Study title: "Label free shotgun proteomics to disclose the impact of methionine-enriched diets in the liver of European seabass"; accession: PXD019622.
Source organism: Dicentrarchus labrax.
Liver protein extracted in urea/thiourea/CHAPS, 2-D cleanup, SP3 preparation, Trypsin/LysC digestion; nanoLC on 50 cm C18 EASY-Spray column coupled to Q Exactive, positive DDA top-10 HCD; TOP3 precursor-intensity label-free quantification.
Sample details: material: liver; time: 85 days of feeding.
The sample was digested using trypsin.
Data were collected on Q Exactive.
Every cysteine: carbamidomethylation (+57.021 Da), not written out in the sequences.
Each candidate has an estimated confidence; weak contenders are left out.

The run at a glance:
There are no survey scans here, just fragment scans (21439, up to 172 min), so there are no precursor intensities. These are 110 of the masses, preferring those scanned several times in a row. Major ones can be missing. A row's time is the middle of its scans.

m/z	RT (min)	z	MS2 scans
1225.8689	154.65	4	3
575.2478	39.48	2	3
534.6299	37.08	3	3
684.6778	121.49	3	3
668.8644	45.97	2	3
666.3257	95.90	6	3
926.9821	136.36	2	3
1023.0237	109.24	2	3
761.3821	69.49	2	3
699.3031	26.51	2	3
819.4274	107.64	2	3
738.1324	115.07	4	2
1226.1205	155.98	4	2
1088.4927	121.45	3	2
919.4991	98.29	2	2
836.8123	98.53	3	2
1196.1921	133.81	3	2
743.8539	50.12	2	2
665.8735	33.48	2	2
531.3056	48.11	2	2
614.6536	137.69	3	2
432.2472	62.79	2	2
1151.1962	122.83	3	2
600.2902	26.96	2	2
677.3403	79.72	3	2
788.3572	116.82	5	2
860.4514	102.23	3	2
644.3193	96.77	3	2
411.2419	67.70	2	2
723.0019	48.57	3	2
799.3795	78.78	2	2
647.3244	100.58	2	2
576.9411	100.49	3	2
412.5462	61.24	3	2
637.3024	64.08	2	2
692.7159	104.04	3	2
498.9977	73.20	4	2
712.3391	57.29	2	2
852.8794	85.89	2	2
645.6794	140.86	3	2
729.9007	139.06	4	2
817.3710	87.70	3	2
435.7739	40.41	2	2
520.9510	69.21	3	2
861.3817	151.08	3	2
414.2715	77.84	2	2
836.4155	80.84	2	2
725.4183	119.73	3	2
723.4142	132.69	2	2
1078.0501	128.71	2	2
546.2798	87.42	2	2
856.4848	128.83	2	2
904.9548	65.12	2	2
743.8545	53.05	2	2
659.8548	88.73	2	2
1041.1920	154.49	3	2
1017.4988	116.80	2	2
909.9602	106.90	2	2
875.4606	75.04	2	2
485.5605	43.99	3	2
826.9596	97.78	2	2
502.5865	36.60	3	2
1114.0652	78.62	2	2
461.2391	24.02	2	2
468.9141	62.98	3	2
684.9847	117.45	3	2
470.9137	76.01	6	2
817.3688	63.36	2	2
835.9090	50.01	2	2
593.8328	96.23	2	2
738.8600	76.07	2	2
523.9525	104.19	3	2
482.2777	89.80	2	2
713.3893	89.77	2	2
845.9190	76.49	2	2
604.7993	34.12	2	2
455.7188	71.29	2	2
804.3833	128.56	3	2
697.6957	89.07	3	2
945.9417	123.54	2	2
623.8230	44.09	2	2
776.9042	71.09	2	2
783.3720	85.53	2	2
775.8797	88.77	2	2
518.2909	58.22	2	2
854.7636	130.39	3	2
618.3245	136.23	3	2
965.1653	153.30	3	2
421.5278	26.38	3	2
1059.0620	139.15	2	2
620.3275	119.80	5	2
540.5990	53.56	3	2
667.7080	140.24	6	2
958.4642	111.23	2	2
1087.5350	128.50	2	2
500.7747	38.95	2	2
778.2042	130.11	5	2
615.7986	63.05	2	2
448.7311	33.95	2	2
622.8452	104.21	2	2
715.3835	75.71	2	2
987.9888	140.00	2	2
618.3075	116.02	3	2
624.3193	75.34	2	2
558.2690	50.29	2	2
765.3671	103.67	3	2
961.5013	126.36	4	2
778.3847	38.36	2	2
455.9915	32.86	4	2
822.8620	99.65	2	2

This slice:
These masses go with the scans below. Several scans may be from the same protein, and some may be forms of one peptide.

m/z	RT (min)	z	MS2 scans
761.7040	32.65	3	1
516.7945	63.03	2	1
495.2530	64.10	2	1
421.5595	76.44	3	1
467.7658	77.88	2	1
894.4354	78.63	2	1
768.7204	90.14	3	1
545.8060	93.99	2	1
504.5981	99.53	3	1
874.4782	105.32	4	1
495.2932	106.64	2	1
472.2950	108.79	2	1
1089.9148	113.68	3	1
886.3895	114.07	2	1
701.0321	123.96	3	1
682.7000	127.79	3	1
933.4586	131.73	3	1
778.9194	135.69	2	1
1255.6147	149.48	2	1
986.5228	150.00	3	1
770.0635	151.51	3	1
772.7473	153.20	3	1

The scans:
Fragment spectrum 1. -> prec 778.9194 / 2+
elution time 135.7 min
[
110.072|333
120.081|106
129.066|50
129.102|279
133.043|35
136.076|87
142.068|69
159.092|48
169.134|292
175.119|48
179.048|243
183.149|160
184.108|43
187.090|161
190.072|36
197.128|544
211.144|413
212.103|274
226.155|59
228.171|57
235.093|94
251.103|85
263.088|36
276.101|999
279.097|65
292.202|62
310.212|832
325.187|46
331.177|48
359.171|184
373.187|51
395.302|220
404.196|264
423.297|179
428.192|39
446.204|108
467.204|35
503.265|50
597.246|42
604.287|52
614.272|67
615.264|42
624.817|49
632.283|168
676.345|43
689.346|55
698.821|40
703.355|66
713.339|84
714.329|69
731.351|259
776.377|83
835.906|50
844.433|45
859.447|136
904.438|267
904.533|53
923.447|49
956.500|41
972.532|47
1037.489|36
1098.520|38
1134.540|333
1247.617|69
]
Assignments: 179.048 is y1 +C, 276.101 is y2 +P, 404.196 is y3 +K, 503.265 is y4 +V, 689.346 is y5 +W, 776.377 is y6 +S, 923.447 is y7 +F, 1037.489 is y8 +N, 1134.540 is y9 +P, 1247.617 is y10 +L, 211.144 is b2 +IP, 310.212 is b3 +V, 423.297 is b4 +L, 292.202 is b3-H2O, 183.149 is a2, 395.302 is a4, 169.134 is int(PV-CO), 184.108 is int(PN-CO), 197.128 is int(PV), 212.103 is int(PN), 226.155 is int(KP), 228.171 is int(VK), 325.187 is int(LPN), 359.171 is int(PNF), 373.187 is int(SWV), 446.204 is int(PNFS), 632.283 is int(PNFSW), 731.351 is int(PNFSWV), 120.081 is F immonium, 133.043 is C(cam) immonium, 159.092 is W immonium
ID: IPVLPNFSWVKPC
Confidence in the match: very high

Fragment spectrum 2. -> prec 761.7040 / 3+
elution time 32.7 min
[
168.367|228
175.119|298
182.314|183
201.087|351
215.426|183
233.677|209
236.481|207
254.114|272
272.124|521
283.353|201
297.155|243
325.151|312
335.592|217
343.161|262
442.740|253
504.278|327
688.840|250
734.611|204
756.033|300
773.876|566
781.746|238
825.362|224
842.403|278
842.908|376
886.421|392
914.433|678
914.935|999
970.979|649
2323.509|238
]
Assignments: 175.119 is y1 +R, 504.278 is y4 +TVE, 773.876 is y14^2, 842.403 is y15^2 +H, 914.433 is y17^2 +GS, 970.979 is y18^2 +L, 201.087 is b2 +EA, 272.124 is b3 +A, 343.161 is b4 +A, 254.114 is b3-H2O, 325.151 is b4-H2O, 756.033 is prec-NH3^3, 842.908 is y15^2 M+1, 914.935 is y17^2 M+1
ID: EAAALGSHGNSAVEVDRDTVER
Confidence in the match: high

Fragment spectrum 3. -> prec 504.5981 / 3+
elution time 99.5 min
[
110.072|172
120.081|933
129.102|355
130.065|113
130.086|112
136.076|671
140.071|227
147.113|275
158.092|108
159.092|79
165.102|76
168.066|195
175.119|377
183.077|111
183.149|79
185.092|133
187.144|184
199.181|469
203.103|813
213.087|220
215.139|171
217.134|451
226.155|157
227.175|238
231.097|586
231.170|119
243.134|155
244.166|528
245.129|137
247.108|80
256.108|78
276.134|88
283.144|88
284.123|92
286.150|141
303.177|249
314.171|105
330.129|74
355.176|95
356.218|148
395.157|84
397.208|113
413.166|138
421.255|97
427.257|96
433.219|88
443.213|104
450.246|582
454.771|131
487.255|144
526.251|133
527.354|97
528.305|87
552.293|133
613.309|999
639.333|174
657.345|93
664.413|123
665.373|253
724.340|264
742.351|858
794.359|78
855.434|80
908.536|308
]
Assignments: 175.119 is y1 +R, 303.177 is y2 +Q, 450.246 is y3 +F, 613.309 is y4 +Y, 742.351 is y5 +E, 855.434 is y6 +L, 227.175 is b2 +II, 356.218 is b3 +E, 427.257 is b4 +A, 657.345 is b6 +ET, 158.092 is y1-NH3, 286.150 is y2-NH3, 433.219 is y3-NH3, 724.340 is y5-H2O, 639.333 is b6-H2O, 199.181 is a2, 187.144 is int(TL-CO), 203.103 is int(ET-CO), 213.087 is int(ET-H2O), 215.139 is int(TL), 231.097 is int(ET), 243.134 is int(IE), 276.134 is int(FQ), 314.171 is int(IEA), 330.129 is int(EAE), 443.213 is int(IEAE), 120.081 is F immonium, 136.076 is Y immonium
ID: IIEAETLEYFQR
Confidence in the match: very high

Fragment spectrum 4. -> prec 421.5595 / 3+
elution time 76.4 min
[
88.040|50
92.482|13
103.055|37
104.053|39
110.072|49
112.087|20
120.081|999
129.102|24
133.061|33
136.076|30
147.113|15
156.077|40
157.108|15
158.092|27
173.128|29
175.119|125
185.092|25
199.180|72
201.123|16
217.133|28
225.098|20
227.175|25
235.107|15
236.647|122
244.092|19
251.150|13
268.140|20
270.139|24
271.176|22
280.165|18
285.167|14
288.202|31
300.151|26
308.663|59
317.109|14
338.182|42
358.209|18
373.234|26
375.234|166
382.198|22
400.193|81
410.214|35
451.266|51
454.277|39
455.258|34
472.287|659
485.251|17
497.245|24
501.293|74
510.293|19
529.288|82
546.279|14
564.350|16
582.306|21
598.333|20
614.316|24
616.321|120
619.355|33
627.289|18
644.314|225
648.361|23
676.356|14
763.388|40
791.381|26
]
Assignments: 175.119 is y1 +R, 288.202 is y2 +L, 375.234 is y3 +S, 472.287 is y4 +P, 236.647 is y4^2, 619.355 is y5 +F, 510.293 is y8^2 +RPF, 244.092 is b2 +DQ, 400.193 is b3 +R, 497.245 is b4 +P, 644.314 is b5 +F, 791.381 is b6 +F, 157.108 is y1-H2O, 158.092 is y1-NH3, 271.176 is y2-NH3, 358.209 is y3-NH3, 454.277 is y4-H2O, 455.258 is y4-NH3, 627.289 is b5-NH3, 88.040 is a1, 616.321 is a5, 763.388 is a6, 173.128 is int(SL-CO), 185.092 is int(PS), 201.123 is int(SL), 285.167 is int(QR), 529.288 is int(QRPF), 112.087 is R-NH3 immonium, 120.081 is F immonium
ID: DQRPFFPSLR
Confidence in the match: very high

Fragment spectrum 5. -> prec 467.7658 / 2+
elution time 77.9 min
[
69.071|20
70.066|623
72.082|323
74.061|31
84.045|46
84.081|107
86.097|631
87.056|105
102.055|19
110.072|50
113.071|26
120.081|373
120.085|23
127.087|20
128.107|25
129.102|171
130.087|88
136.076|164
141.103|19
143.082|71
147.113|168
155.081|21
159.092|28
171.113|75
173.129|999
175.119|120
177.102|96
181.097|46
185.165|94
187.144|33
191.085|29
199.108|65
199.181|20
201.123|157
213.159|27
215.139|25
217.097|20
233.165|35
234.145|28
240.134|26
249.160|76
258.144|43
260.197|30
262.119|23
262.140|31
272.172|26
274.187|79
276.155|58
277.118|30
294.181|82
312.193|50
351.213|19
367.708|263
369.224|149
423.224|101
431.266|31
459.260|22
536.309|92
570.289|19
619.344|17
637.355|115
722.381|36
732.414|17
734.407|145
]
Assignments: 147.113 is y1 +K, 276.155 is y2 +E, 423.224 is y3 +F, 536.309 is y4 +L, 637.355 is y5 +T, 734.407 is y6 +P, 367.708 is y6^2, 201.123 is b2 +SL, 129.102 is y1-H2O, 130.087 is y1-NH3, 258.144 is y2-H2O, 619.344 is y5-H2O, 173.129 is a2, 171.113 is int(PT-CO), 181.097 is int(PT-H2O), 187.144 is int(TL-CO), 199.108 is int(PT), 215.139 is int(TL), 277.118 is int(FE), 294.181 is int(LPT-H2O), 312.193 is int(LPT), 459.260 is int(PTLF), 70.066 is P immonium, 74.061 is T immonium, 84.045 is E-H2O immonium, 84.081 is K-NH3 immonium, 86.097 is L/I immonium, 102.055 is E immonium, 120.081 is F immonium
ID: SLPTLFEK
Confidence in the match: very high

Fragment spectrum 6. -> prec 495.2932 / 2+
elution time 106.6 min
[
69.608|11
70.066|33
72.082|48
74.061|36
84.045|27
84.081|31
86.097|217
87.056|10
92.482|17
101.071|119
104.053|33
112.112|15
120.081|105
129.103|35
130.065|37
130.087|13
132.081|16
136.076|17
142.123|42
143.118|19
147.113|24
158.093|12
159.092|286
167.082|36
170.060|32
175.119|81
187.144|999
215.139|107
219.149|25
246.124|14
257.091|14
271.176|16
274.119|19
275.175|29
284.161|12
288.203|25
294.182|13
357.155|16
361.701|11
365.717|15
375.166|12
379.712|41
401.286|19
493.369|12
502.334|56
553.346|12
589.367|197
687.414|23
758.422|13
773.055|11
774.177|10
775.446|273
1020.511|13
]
Assignments: 175.119 is y1 +R, 288.203 is y2 +L, 401.286 is y3 +L, 502.334 is y4 +T, 589.367 is y5 +S, 775.446 is y6 +W, 215.139 is b2 +TI, 158.093 is y1-NH3, 271.176 is y2-NH3, 758.422 is y6-NH3, 379.712 is y6-NH3^2, 74.061 is a1, 187.144 is a2, 246.124 is int(WS-CO), 274.119 is int(WS), 357.155 is int(WST-H2O), 375.166 is int(WST), 86.097 is L/I immonium, 159.092 is W immonium
ID: TIWSTLLR
Confidence in the match: very high

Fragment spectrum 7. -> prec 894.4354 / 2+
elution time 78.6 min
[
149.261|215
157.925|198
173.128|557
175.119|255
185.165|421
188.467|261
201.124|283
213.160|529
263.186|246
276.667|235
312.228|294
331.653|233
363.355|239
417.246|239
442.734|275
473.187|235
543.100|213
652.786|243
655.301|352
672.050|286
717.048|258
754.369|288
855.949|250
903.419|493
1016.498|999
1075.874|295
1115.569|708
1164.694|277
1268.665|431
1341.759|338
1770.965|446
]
Assignments: 175.119 is y1 +R, 417.246 is y3 +EI, 903.419 is y7, 1016.498 is y8 +I, 1115.569 is y9 +V, 201.124 is b2 +TV, 754.369 is b7-H2O, 173.128 is a2, 473.187 is int(DEDI)
ID: TVDEDIVIQQDDEIR
Confidence in the match: high

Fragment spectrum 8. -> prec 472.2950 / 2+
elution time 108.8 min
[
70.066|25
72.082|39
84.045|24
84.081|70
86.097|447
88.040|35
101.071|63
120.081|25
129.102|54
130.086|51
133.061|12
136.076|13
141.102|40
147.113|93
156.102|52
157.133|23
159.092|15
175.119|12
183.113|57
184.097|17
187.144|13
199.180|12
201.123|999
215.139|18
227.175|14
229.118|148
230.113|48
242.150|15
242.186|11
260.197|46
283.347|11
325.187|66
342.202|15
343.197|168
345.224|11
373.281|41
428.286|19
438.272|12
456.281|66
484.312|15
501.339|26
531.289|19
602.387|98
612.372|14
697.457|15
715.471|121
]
Assignments: 147.113 is y1 +K, 260.197 is y2 +I, 373.281 is y3 +I, 501.339 is y4 +Q, 602.387 is y5 +T, 715.471 is y6 +L, 229.118 is b2 +DI, 342.202 is b3 +L, 129.102 is y1-H2O, 130.086 is y1-NH3, 242.186 is y2-H2O, 484.312 is y4-NH3, 697.457 is y6-H2O, 88.040 is a1, 201.123 is a2, 187.144 is int(LT-CO), 199.180 is int(IL-CO), 215.139 is int(LT), 227.175 is int(IL), 230.113 is int(TQ), 242.150 is int(QI), 325.187 is int(LTQ-H2O), 343.197 is int(LTQ), 456.281 is int(ILTQ), 84.045 is Q-NH3 immonium, 84.081 is K-NH3 immonium, 86.097 is L/I immonium, 101.071 is Q immonium
ID: DILTQIIK
Confidence in the match: very high

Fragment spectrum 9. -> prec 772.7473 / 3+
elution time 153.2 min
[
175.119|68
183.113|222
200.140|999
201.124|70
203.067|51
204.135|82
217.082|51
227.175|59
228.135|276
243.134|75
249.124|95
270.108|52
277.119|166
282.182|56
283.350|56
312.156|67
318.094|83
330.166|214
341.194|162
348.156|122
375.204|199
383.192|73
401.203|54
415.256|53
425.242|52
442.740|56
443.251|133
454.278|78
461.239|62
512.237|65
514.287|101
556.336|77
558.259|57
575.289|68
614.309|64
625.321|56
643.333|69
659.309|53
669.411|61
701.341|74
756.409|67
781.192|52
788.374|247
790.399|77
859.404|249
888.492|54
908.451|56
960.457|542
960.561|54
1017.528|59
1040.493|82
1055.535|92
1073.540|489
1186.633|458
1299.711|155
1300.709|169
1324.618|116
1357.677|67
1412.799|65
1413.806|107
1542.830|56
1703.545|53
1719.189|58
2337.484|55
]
Assignments: 204.135 is y2 +GK, 341.194 is y3 +H, 454.278 is y4 +L, 614.309 is y5 +C, 701.341 is y6 +S, 788.374 is y7 +S, 859.404 is y8 +A, 960.457 is y9 +T, 1073.540 is y10 +L, 1186.633 is y11 +I, 1299.711 is y12 +I, 1412.799 is y13 +L, 228.135 is b2 +NL, 375.204 is b3 +F, 575.289 is b5 +EA, 1017.528 is b9, 1055.535 is y10-H2O, 558.259 is b5-NH3, 200.140 is a2, 183.113 is int(LS-H2O), 201.124 is int(LS), 217.082 is int(SE), 227.175 is int(LI), 243.134 is int(EL), 249.124 is int(FE-CO), 277.119 is int(FE), 312.156 is int(LSE-H2O), 330.166 is int(LSE), 348.156 is int(FEA), 401.203 is int(EALS), 443.251 is int(LSEL), 461.239 is int(LFEA), 1300.709 is y12 M+1, 1413.806 is y13 M+1
ID: NLFEALSELIILTASSCLHGK
Confidence in the match: very high

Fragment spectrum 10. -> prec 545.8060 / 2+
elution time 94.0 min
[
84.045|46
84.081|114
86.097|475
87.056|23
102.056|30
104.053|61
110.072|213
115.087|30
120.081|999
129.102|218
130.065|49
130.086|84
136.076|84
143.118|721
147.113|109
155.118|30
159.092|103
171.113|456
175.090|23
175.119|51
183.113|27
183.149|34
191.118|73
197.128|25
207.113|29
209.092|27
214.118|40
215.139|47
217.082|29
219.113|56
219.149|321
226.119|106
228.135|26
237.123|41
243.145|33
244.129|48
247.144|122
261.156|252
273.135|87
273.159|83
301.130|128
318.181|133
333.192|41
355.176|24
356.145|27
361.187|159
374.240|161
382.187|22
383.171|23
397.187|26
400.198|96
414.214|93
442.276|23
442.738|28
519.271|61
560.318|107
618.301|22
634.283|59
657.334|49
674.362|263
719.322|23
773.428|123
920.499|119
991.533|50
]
Assignments: 147.113 is y1 +K, 261.156 is y2 +N, 374.240 is y3 +I, 560.318 is y4 +W, 674.362 is y5 +N, 773.428 is y6 +V, 920.499 is y7 +F, 991.533 is y8 +A, 171.113 is b2 +VA, 318.181 is b3 +F, 129.102 is y1-H2O, 130.086 is y1-NH3, 243.145 is y2-H2O, 244.129 is y2-NH3, 657.334 is y5-NH3, 143.118 is a2, 191.118 is int(AF-CO), 214.118 is int(VN), 219.113 is int(AF), 219.149 is int(FV-CO), 228.135 is int(IN), 247.144 is int(FV), 273.135 is int(NW-CO), 301.130 is int(NW), 361.187 is int(FVN), 400.198 is int(VNW), 414.214 is int(NWI), 84.081 is K-NH3 immonium, 86.097 is L/I immonium, 87.056 is N immonium, 120.081 is F immonium, 159.092 is W immonium
ID: VAFVNWINK
Confidence in the match: very high

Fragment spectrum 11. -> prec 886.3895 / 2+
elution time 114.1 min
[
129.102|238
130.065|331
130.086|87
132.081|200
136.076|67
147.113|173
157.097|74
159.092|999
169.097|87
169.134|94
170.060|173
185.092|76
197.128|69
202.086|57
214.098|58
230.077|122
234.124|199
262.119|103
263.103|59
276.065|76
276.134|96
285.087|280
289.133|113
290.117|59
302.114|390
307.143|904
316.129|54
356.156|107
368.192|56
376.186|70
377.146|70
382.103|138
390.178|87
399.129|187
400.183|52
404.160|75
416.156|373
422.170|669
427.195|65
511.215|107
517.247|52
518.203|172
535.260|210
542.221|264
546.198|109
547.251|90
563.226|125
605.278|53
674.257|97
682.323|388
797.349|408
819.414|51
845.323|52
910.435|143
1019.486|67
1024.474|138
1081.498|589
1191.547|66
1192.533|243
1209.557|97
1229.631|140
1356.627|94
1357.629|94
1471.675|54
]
Assignments: 147.113 is y1 +K, 307.143 is y2 +C, 422.170 is y3 +D, 682.323 is y5 +FI, 797.349 is y6 +D, 910.435 is y7 +I, 1024.474 is y8 +N, 1081.498 is y9 +G, 1209.557 is y10 +Q, 605.278 is y10^2, 1356.627 is y11 +F, 302.114 is b2 +WD, 416.156 is b3 +N, 563.226 is b4 +F, 129.102 is y1-H2O, 130.086 is y1-NH3, 289.133 is y2-H2O, 290.117 is y2-NH3, 404.160 is y3-H2O, 517.247 is y4-H2O, 1191.547 is y10-H2O, 1192.533 is y10-NH3, 399.129 is b3-NH3, 546.198 is b4-NH3, 674.257 is b5-NH3, 845.323 is b7-NH3, 230.077 is int(DN), 234.124 is int(NF-CO), 262.119 is int(NF), 263.103 is int(DF), 276.065 is int(DC), 276.134 is int(FQ), 376.186 is int(IDF), 377.146 is int(DNF), 390.178 is int(NFQ), 400.183 is int(GNID), 159.092 is W immonium, 1357.629 is y11 M+1
ID: WDNFQGNIDFIDCK
Confidence in the match: very high

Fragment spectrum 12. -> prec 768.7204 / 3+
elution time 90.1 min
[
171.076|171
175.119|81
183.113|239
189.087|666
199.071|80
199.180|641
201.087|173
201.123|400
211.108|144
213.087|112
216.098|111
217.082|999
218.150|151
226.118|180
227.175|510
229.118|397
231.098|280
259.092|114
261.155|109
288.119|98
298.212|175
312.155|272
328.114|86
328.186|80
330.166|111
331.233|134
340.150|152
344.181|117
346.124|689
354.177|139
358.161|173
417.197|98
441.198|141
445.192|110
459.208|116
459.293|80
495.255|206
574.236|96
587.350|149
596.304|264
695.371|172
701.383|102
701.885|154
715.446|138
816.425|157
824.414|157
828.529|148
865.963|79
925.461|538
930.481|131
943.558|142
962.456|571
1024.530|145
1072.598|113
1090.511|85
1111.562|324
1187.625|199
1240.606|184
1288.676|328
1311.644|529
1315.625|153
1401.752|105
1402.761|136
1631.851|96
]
Assignments: 218.150 is y2 +AK, 331.233 is y3 +L, 459.293 is y4 +Q, 587.350 is y5 +Q, 715.446 is y6 +K, 828.529 is y7 +L, 943.558 is y8 +D, 1072.598 is y9 +E, 1187.625 is y10 +D, 1288.676 is y11 +T, 1401.752 is y12 +L, 701.383 is y12^2, 1631.851 is y14 +TE, 816.425 is y14^2, 865.963 is y15^2 +V, 930.481 is y16^2 +E, 217.082 is b2 +SE, 346.124 is b3 +E, 445.192 is b4 +V, 574.236 is b5 +E, 201.123 is y2-NH3, 199.071 is b2-H2O, 328.114 is b3-H2O, 189.087 is a2, 417.197 is a4, 312.155 is int(EVT-H2O), 328.186 is int(VEV), 330.166 is int(EVT), 340.150 is int(EEV-H2O), 344.181 is int(TEL), 358.161 is int(EEV), 459.208 is int(EVTE), 701.885 is y12^2 M+1, 1402.761 is y12 M+1
ID: SEEVEVTELTDEDLKQQLAK
Confidence in the match: very high

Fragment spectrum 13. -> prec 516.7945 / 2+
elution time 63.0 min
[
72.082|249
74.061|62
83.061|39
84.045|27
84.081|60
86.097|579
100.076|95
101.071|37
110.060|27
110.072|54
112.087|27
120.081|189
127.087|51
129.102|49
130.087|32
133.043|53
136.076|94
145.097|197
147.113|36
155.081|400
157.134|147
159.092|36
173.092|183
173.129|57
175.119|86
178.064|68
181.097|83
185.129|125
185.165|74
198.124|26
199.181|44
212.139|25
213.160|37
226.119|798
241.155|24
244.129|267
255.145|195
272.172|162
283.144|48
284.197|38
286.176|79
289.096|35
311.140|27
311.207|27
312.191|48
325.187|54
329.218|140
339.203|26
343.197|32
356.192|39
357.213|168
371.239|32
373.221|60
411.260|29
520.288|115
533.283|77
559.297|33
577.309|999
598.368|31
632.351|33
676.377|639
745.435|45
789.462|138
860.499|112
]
Assignments: 175.119 is y1 +R, 272.172 is y2 +P, 373.221 is y3 +T, 520.288 is y4 +F, 577.309 is y5 +G, 676.377 is y6 +V, 789.462 is y7 +L, 860.499 is y8 +A, 173.092 is b2 +AT, 244.129 is b3 +A, 357.213 is b4 +L, 255.145 is y2-NH3, 356.192 is y3-NH3, 559.297 is y5-H2O, 155.081 is b2-H2O, 226.119 is b3-H2O, 339.203 is b4-H2O, 145.097 is a2, 329.218 is a4, 157.134 is int(AL-CO), 185.129 is int(AL), 185.165 is int(LV-CO), 213.160 is int(LV), 284.197 is int(ALV), 286.176 is int(TAL), 72.082 is V immonium, 74.061 is T immonium, 86.097 is L/I immonium, 112.087 is R-NH3 immonium, 120.081 is F immonium
ID: ATALVGFTPR
Confidence in the match: very high

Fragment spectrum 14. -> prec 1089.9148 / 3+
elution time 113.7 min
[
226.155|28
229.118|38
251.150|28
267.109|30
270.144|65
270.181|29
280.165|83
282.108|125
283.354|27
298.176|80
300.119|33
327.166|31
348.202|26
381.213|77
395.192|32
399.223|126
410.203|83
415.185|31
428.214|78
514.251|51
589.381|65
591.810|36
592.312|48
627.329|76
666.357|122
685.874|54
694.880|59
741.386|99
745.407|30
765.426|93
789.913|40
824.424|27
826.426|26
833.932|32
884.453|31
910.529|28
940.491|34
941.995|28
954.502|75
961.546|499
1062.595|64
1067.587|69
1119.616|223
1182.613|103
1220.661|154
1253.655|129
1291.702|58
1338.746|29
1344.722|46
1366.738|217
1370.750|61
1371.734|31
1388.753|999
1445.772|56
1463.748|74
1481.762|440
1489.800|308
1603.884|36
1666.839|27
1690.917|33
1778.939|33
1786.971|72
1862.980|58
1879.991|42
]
Assignments: 666.357 is y6, 765.426 is y7 +V, 961.546 is y9 +PV, 1062.595 is y10 +T, 1119.616 is y11 +G, 1220.661 is y12 +T, 1291.702 is y13 +A, 1388.753 is y14 +P, 694.880 is y14^2, 1489.800 is y15 +T, 745.407 is y15^2, 1786.971 is y18 +PSI, 226.155 is b2 +KP, 589.381 is b5 +IHL, 954.502 is b8 +SYD, 1067.587 is b9 +I, 1182.613 is b10 +D, 591.810 is b10^2, 1253.655 is b11 +A, 627.329 is b11^2, 1366.738 is b12 +I, 1481.762 is b13 +D, 741.386 is b13^2, 789.913 is b14^2 +P, 1778.939 is b16 +SI, 1879.991 is b17 +T, 940.491 is b17^2, 592.312 is y5-NH3, 1370.750 is y14-H2O, 1371.734 is y14-NH3, 685.874 is y14-H2O^2, 1463.748 is b13-H2O, 824.424 is b15-H2O^2, 1338.746 is a12, 229.118 is int(DI), 251.150 is int(IH), 270.144 is int(TPA), 280.165 is int(PSI-H2O), 282.108 is int(DPS-H2O), 298.176 is int(PSI), 300.119 is int(DPS), 327.166 is int(PATG), 348.202 is int(PIH), 399.223 is int(PSIT), 415.185 is int(DIDA), 428.214 is int(PATGT)
ID: KPIHLSYDIDAIDPSITPATGTPVVGGLTYR
Confidence in the match: very high

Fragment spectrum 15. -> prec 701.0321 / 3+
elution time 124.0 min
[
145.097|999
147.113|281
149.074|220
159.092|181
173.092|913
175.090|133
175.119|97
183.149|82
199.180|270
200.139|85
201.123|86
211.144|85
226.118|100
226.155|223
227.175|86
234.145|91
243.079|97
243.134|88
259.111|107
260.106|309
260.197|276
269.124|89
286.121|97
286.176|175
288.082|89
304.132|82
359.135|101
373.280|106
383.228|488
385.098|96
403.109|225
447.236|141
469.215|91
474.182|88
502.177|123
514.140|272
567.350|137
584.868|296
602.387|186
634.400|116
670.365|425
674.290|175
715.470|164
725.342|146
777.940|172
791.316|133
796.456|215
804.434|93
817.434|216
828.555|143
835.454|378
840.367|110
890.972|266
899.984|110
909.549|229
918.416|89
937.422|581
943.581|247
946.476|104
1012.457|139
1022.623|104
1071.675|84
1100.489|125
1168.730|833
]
Against scan 8, the neutral mass is about 1157.50 Da heavier. Shared peaks include scan 8's y1, y2, y3, y5 and y6.
Assignments: 147.113 is y1 +K, 260.197 is y2 +I, 373.280 is y3 +I, 602.387 is y5 +TQ, 715.470 is y6 +L, 828.555 is y7 +I, 943.581 is y8 +D, 1071.675 is y9 +K, 1168.730 is y10 +P, 584.868 is y10^2, 634.400 is y11^2 +V, 777.940 is y14^2 +GDD, 835.454 is y15^2 +N(deam), 173.092 is b2 +TA, 304.132 is b3 +M, 890.972 is y16-NH3^2, 286.121 is b3-H2O, 145.097 is a2, 199.180 is int(IL-CO), 226.155 is int(PK), 227.175 is int(IL), 260.106 is int(MQ), 288.082 is int(N(deam)GD), 403.109 is int(N(deam)GDD), 567.350 is int(PKDIL)
ID: TAMQN(deam)GDDVPKDILTQIIK
Confidence in the match: very high

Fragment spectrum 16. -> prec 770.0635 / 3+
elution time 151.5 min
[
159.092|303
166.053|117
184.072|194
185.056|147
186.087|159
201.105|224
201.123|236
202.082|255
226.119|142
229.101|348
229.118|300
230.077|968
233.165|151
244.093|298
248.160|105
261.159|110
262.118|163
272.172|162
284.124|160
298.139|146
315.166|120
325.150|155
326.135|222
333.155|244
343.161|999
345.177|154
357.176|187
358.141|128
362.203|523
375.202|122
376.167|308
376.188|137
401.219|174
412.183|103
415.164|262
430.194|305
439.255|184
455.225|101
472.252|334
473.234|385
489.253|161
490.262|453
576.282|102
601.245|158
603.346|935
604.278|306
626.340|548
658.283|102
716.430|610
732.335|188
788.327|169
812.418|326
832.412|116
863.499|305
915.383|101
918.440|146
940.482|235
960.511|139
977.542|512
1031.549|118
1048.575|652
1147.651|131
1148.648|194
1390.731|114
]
Assignments: 248.160 is y2 +TK, 362.203 is y3 +N, 490.262 is y4 +Q, 603.346 is y5 +I, 716.430 is y6 +I, 863.499 is y7 +F, 977.542 is y8 +N, 1048.575 is y9 +A, 1147.651 is y10 +V, 1390.731 is y12 +DQ, 230.077 is b2 +ND, 343.161 is b3 +L, 430.194 is b4 +S, 658.283 is b6 +PM, 918.440 is b8 +FL, 345.177 is y3-NH3, 472.252 is y4-H2O, 473.234 is y4-NH3, 960.511 is y8-NH3, 1031.549 is y9-NH3, 325.150 is b3-H2O, 326.135 is b3-NH3, 412.183 is b4-H2O, 788.327 is b7-NH3, 202.082 is a2, 315.166 is a3, 186.087 is int(AN), 201.105 is int(PM-CO), 201.123 is int(LS), 229.101 is int(PM), 229.118 is int(DL), 233.165 is int(FL-CO), 244.093 is int(DQ), 261.159 is int(FL), 262.118 is int(NF), 333.155 is int(ANF), 357.176 is int(LDQ), 375.202 is int(NFI), 376.167 is int(PMF), 376.188 is int(FLD), 489.253 is int(PMFL), 604.278 is int(PMFLD), 732.335 is int(PMFLDQ)
ID: NDLSPMFLDQVANFIIQNTK
Confidence in the match: very high

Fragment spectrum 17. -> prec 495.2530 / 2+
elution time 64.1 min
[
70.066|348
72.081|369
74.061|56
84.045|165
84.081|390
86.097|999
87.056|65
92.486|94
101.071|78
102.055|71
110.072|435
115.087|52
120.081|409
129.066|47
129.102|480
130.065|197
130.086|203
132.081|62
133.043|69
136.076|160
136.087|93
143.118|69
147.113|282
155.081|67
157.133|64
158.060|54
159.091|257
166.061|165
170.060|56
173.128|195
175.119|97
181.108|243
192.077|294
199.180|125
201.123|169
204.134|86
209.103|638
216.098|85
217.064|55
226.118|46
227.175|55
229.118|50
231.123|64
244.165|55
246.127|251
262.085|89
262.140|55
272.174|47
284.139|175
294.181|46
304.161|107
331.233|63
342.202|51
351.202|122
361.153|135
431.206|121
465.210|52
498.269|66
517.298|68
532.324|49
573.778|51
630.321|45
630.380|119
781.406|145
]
Assignments: 147.113 is y1 +K, 204.134 is y2 +G, 351.202 is y3 +F, 498.269 is y4 +F, 781.406 is y6 +PW, 209.103 is b2 +AH, 129.102 is y1-H2O, 130.086 is y1-NH3, 181.108 is a2, 431.206 is int(PWF), 70.066 is P immonium, 84.081 is K-NH3 immonium, 110.072 is H immonium, 120.081 is F immonium, 159.091 is W immonium
ID: AHPWFFGK
Confidence in the match: very high
Likely co-fragmented peptide: M(ox)NVLADALK (2+), giving 262.085 is b2, 331.233 is y3, 361.153 is b3, 517.298 is y5, 630.380 is y6

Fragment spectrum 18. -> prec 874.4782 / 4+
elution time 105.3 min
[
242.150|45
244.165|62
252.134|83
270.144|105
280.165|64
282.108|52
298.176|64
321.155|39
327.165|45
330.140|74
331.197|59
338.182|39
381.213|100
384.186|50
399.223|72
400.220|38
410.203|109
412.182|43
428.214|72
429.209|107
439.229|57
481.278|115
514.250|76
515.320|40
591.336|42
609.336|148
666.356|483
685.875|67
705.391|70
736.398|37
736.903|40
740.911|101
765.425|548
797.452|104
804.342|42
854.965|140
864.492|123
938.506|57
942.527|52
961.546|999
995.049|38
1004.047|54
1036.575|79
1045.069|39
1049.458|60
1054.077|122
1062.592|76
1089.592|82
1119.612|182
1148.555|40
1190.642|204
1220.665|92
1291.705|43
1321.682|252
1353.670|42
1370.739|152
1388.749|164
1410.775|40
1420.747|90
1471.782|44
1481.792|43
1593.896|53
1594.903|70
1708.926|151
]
Against scan 14, the neutral mass is about 227.16 Da heavier. The peaks in common include scan 14's y6, y7, y9, y10, y11, y12, y13 and y14. Moved by the same mass, divided by the ion's charge: scan 14's b10^2 to 705.391 (b12^2 here), b11^2 to 740.911 (b13^2 here), b12 to 1593.896 (b14 here), b13 to 1708.926 (b15 here), b13^2 to 854.965 (b15^2 here).
Assignments: 338.182 is y2 +YR, 439.229 is y3 +T, 609.336 is y5 +GL, 666.356 is y6 +G, 765.425 is y7 +V, 864.492 is y8 +V, 961.546 is y9 +P, 481.278 is y9^2, 1062.592 is y10 +T, 1119.612 is y11 +G, 1220.665 is y12 +T, 1291.705 is y13 +A, 1388.749 is y14 +P, 591.336 is b10^2, 705.391 is b12^2 +ID, 740.911 is b13^2 +A, 1593.896 is b14 +I, 797.452 is b14^2, 1708.926 is b15 +D, 854.965 is b15^2, 1054.077 is b19^2, 321.155 is y2-NH3, 1370.739 is y14-H2O, 685.875 is y14-H2O^2, 1471.782 is y15-H2O, 736.398 is y15-H2O^2, 1045.069 is b19-H2O^2, 252.134 is int(TPA-H2O), 270.144 is int(TPA), 280.165 is int(PSI-H2O), 298.176 is int(PSI), 327.165 is int(PATG), 399.223 is int(PSIT), 428.214 is int(PATGT), 736.903 is y15-H2O^2 M+1, 1594.903 is b14 M+1
ID: VKKPIHLSYDIDAIDPSITPATGTPVVGGLTYR
Confidence in the match: very high
Likely co-fragmented peptide: SGGQVMTFDQLALASPK (2+), giving 244.165 is y2, 330.140 is b4, 331.197 is y3, 429.209 is b5, 515.320 is y5, 942.527 is y9, 1089.592 is y10, 1190.642 is y11, 1321.682 is y12, 1420.747 is y13

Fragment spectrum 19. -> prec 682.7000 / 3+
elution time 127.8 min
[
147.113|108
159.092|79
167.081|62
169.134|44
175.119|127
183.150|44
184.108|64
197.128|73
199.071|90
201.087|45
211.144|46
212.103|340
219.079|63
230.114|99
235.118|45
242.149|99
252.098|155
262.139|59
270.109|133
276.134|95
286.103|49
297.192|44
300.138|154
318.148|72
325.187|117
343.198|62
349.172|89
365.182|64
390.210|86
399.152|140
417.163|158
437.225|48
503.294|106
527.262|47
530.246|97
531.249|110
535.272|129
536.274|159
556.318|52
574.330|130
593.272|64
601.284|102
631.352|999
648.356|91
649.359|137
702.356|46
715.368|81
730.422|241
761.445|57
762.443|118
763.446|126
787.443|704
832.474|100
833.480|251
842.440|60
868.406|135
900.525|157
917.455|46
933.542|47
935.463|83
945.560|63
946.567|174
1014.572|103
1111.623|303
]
Assignments: 175.119 is y1 +R, 390.210 is y3 +QS, 503.294 is y4 +L, 574.330 is y5 +A, 631.352 is y6 +G, 730.422 is y7 +V, 787.443 is y8 +G, 900.525 is y9 +L, 1014.572 is y10 +N, 1111.623 is y11 +P, 556.318 is y11^2, 219.079 is b2 +MS, 318.148 is b3 +V, 593.272 is b5 +FQ, 935.463 is b8 +TQL, 300.138 is b3-H2O, 917.455 is b8-H2O, 183.150 is int(LP-CO), 184.108 is int(PN-CO), 211.144 is int(LP), 212.103 is int(PN), 230.114 is int(QT), 242.149 is int(QL), 276.134 is int(FQ), 325.187 is int(LPN), 343.198 is int(TQL)
ID: MSVFQTQLPNLGVGALQSR
Confidence in the match: very high

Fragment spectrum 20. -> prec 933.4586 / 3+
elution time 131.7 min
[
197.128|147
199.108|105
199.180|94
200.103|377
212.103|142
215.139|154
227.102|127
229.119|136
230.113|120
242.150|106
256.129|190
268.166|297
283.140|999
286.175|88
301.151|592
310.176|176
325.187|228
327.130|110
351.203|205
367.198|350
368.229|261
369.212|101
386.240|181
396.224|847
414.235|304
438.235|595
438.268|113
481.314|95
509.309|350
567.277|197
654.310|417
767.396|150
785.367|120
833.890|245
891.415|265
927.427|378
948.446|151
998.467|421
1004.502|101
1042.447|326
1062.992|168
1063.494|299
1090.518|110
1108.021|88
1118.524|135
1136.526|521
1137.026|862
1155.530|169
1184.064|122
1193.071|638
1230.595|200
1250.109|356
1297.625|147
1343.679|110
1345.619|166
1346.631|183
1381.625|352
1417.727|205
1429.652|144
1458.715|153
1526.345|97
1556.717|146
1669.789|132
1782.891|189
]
Assignments: 310.176 is y2 +YK, 367.198 is y3 +G, 438.235 is y4 +A, 567.277 is y5 +E, 654.310 is y6 +S, 767.396 is y7 +L, 927.427 is y8 +C, 1042.447 is y9 +D, 1155.530 is y10 +I, 1381.625 is y12 +PE, 833.890 is y14^2 +RE, 891.415 is y15^2 +D, 998.467 is y17^2 +TI, 1062.992 is y18^2 +E, 1136.526 is y19^2 +F, 1193.071 is y20^2 +I, 200.103 is b3 +GAA, 301.151 is b4 +T, 414.235 is b5 +I, 1417.727 is b13, 1184.064 is y20-H2O^2, 283.140 is b4-H2O, 396.224 is b5-H2O, 509.309 is b6-H2O, 1108.021 is b20-NH3^2, 386.240 is a5, 197.128 is int(TI-H2O), 199.108 is int(EP-CO), 215.139 is int(TI), 227.102 is int(EP), 229.119 is int(ID), 268.166 is int(ATI-H2O), 286.175 is int(ATI), 1063.494 is y18^2 M+1, 1137.026 is y19^2 M+1
ID: GAATIIFETIDREPEIDCLSEAGYK
Confidence in the match: very high

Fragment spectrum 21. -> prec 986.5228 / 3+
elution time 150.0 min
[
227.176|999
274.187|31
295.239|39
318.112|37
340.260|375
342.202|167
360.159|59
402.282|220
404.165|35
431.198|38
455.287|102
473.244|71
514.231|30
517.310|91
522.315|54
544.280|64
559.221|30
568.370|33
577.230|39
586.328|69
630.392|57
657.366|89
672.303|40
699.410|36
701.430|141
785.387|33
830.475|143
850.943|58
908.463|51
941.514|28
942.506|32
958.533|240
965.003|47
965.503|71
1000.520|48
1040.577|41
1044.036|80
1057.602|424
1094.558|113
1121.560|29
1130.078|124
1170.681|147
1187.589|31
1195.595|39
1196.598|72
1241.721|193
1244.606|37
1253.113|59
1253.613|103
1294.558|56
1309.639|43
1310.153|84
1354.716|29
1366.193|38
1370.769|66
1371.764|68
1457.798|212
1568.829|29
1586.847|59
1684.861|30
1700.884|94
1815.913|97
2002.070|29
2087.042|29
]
Assignments: 274.187 is y2 +VR, 402.282 is y3 +K, 517.310 is y4 +D, 630.392 is y5 +L, 701.430 is y6 +A, 830.475 is y7 +E, 1057.602 is y9 +VQ, 1170.681 is y10 +I, 1241.721 is y11 +A, 1370.769 is y12 +E, 1457.798 is y13 +S, 1586.847 is y14 +E, 1700.884 is y15 +N, 850.943 is y15^2, 1815.913 is y16 +D, 908.463 is y16^2, 965.003 is y17^2 +L, 1000.520 is y18^2 +A, 2087.042 is y19 +S, 1044.036 is y19^2, 1094.558 is y20^2 +T, 1130.078 is y21^2 +A, 1195.595 is y22^2 +M, 1253.113 is y23^2 +D, 1366.193 is y25^2 +LL, 227.176 is b2 +IL, 340.260 is b3 +L, 568.370 is b5 +LD, 699.410 is b6 +M, 958.533 is b9 +ATS, 941.514 is y8-NH3, 1040.577 is y9-NH3, 1568.829 is y14-H2O, 1121.560 is y21-NH3^2, 1244.606 is y23-NH3^2, 318.112 is int(DMA), 342.202 is int(LLD), 360.159 is int(LDM), 431.198 is int(LDMA), 455.287 is int(LLLD), 473.244 is int(LLDM), 965.503 is y17^2 M+1, 1253.613 is y23^2 M+1, 1371.764 is y12 M+1
ID: ILLLDMATSALDNESEAIVQEALDKVR
Confidence in the match: very high

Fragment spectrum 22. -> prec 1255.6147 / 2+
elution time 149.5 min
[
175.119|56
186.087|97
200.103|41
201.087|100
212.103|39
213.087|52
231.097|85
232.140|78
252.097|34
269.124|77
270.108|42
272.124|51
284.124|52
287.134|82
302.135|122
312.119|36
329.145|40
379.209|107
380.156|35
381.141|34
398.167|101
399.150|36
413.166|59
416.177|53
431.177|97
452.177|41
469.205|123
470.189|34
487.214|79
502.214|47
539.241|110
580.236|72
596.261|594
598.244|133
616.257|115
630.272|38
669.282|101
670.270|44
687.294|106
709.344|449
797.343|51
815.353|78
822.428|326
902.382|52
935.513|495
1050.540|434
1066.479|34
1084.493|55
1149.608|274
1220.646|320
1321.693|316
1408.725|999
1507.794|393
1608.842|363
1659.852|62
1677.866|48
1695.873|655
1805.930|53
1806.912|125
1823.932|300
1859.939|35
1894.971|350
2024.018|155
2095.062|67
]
Assignments: 175.119 is y1 +R, 232.140 is y2 +G, 379.209 is y3 +F, 539.241 is y4 +C, 596.261 is y5 +G, 709.344 is y6 +L, 822.428 is y7 +L, 935.513 is y8 +L, 1050.540 is y9 +D, 1149.608 is y10 +V, 1220.646 is y11 +A, 1321.693 is y12 +T, 1408.725 is y13 +S, 1507.794 is y14 +V, 1608.842 is y15 +T, 1695.873 is y16 +S, 1823.932 is y17 +Q, 1894.971 is y18 +A, 2024.018 is y19 +E, 2095.062 is y20 +A, 186.087 is b2 +GQ, 287.134 is b3 +T, 416.177 is b4 +E, 487.214 is b5 +A, 616.257 is b6 +E, 687.294 is b7 +A, 815.353 is b8 +Q, 902.382 is b9 +S, 1677.866 is y16-H2O, 1805.930 is y17-H2O, 1806.912 is y17-NH3, 269.124 is b3-H2O, 270.108 is b3-NH3, 398.167 is b4-H2O, 399.150 is b4-NH3, 469.205 is b5-H2O, 470.189 is b5-NH3, 598.244 is b6-H2O, 669.282 is b7-H2O, 670.270 is b7-NH3, 797.343 is b8-H2O, 1084.493 is b11-H2O, 200.103 is int(AQ), 201.087 is int(EA), 213.087 is int(TE-H2O), 231.097 is int(TE), 272.124 is int(AEA), 284.124 is int(TEA-H2O), 302.135 is int(TEA), 329.145 is int(EAQ), 431.177 is int(TEAE)
ID: GQTEAEAQSTVSTAVDLLLGCFGR
Confidence in the match: very high

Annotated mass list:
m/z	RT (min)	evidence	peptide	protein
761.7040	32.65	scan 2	EAAALGSHGNSAVEVDRDTVER	atp6v1g1
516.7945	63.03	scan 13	ATALVGFTPR	ftcdnl1
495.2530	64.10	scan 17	AHPWFFGK	Growth factor receptor-bound protein 2b (A0A8P4JYS7)
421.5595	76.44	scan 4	DQRPFFPSLR	sec24a
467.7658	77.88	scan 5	SLPTLFEK	sec24a
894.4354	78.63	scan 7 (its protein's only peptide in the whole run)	TVDEDIVIQQDDEIR	DNA-directed RNA polymerase subunit (A0A8C4GRG4) (rests on one peptide)
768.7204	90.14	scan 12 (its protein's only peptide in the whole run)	SEEVEVTELTDEDLKQQLAK	tmpob (rests on one peptide)
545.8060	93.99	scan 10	VAFVNWINK	Calponin-homology (CH) domain-containing protein (A0A8P4KSI7)
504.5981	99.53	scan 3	IIEAETLEYFQR	Lanosterol 14-alpha demethylase (A0A8P4K4J6)
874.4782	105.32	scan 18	VKKPIHLSYDIDAIDPSITPATGTPVVGGLTYR	arg1
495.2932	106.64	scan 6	TIWSTLLR	Lanosterol 14-alpha demethylase (A0A8P4K4J6)
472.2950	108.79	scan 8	DILTQIIK	Cholesterol 24-hydroxylase (A0A8C4HU88)
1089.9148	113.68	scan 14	KPIHLSYDIDAIDPSITPATGTPVVGGLTYR	arg1
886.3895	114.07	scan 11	WDNFQGNIDFIDCK	Bile salt export pump (A0A8C4HBF1)
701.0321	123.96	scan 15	TAMQN(deam)GDDVPKDILTQIIK	Cholesterol 24-hydroxylase (A0A8C4HU88)
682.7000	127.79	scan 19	MSVFQTQLPNLGVGALQSR	sec24a
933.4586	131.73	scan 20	GAATIIFETIDREPEIDCLSEAGYK	Bile salt export pump (A0A8C4HBF1)
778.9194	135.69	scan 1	IPVLPNFSWVKPC	arg1
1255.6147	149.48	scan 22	GQTEAEAQSTVSTAVDLLLGCFGR	arg1
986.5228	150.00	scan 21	ILLLDMATSALDNESEAIVQEALDKVR	Bile salt export pump (A0A8C4HBF1)
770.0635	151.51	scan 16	NDLSPMFLDQVANFIIQNTK	Phospholipase A-2-activating protein (A0A8C4HY94)
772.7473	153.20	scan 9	NLFEALSELIILTASSCLHGK	Lanosterol 14-alpha demethylase (A0A8P4K4J6)

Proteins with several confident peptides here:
- Scans 1, 14, 18 and 22: 4 peptides of Arginase (arg1, A0A8C4DTM0). These scans cover residues 177-189, 244-276 and 304-327 of its 342 residues.
- Scans 3, 6 and 9: 3 peptides of Lanosterol 14-alpha demethylase (A0A8P4K4J6). These scans cover residues 177-188, 196-216 and 464-471 of its 506 residues.
- Scans 4, 5 and 19: 3 peptides of SEC24 homolog A, COPII coat complex component (sec24a, A0A8C4GNT7). These scans cover residues 680-687, 713-731 and 1124-1133 of its 1173 residues.
- Scans 8 and 15: 2 peptides of Cholesterol 24-hydroxylase (LOC127367917, A0A8C4HU88). These scans cover residues 272-290 of its 507 residues.
- Scans 11, 20 and 21: 3 peptides of Bile salt export pump (LOC127378842, A0A8C4HBF1). These scans cover residues 421-445, 612-638 and 1114-1127 of its 1364 residues.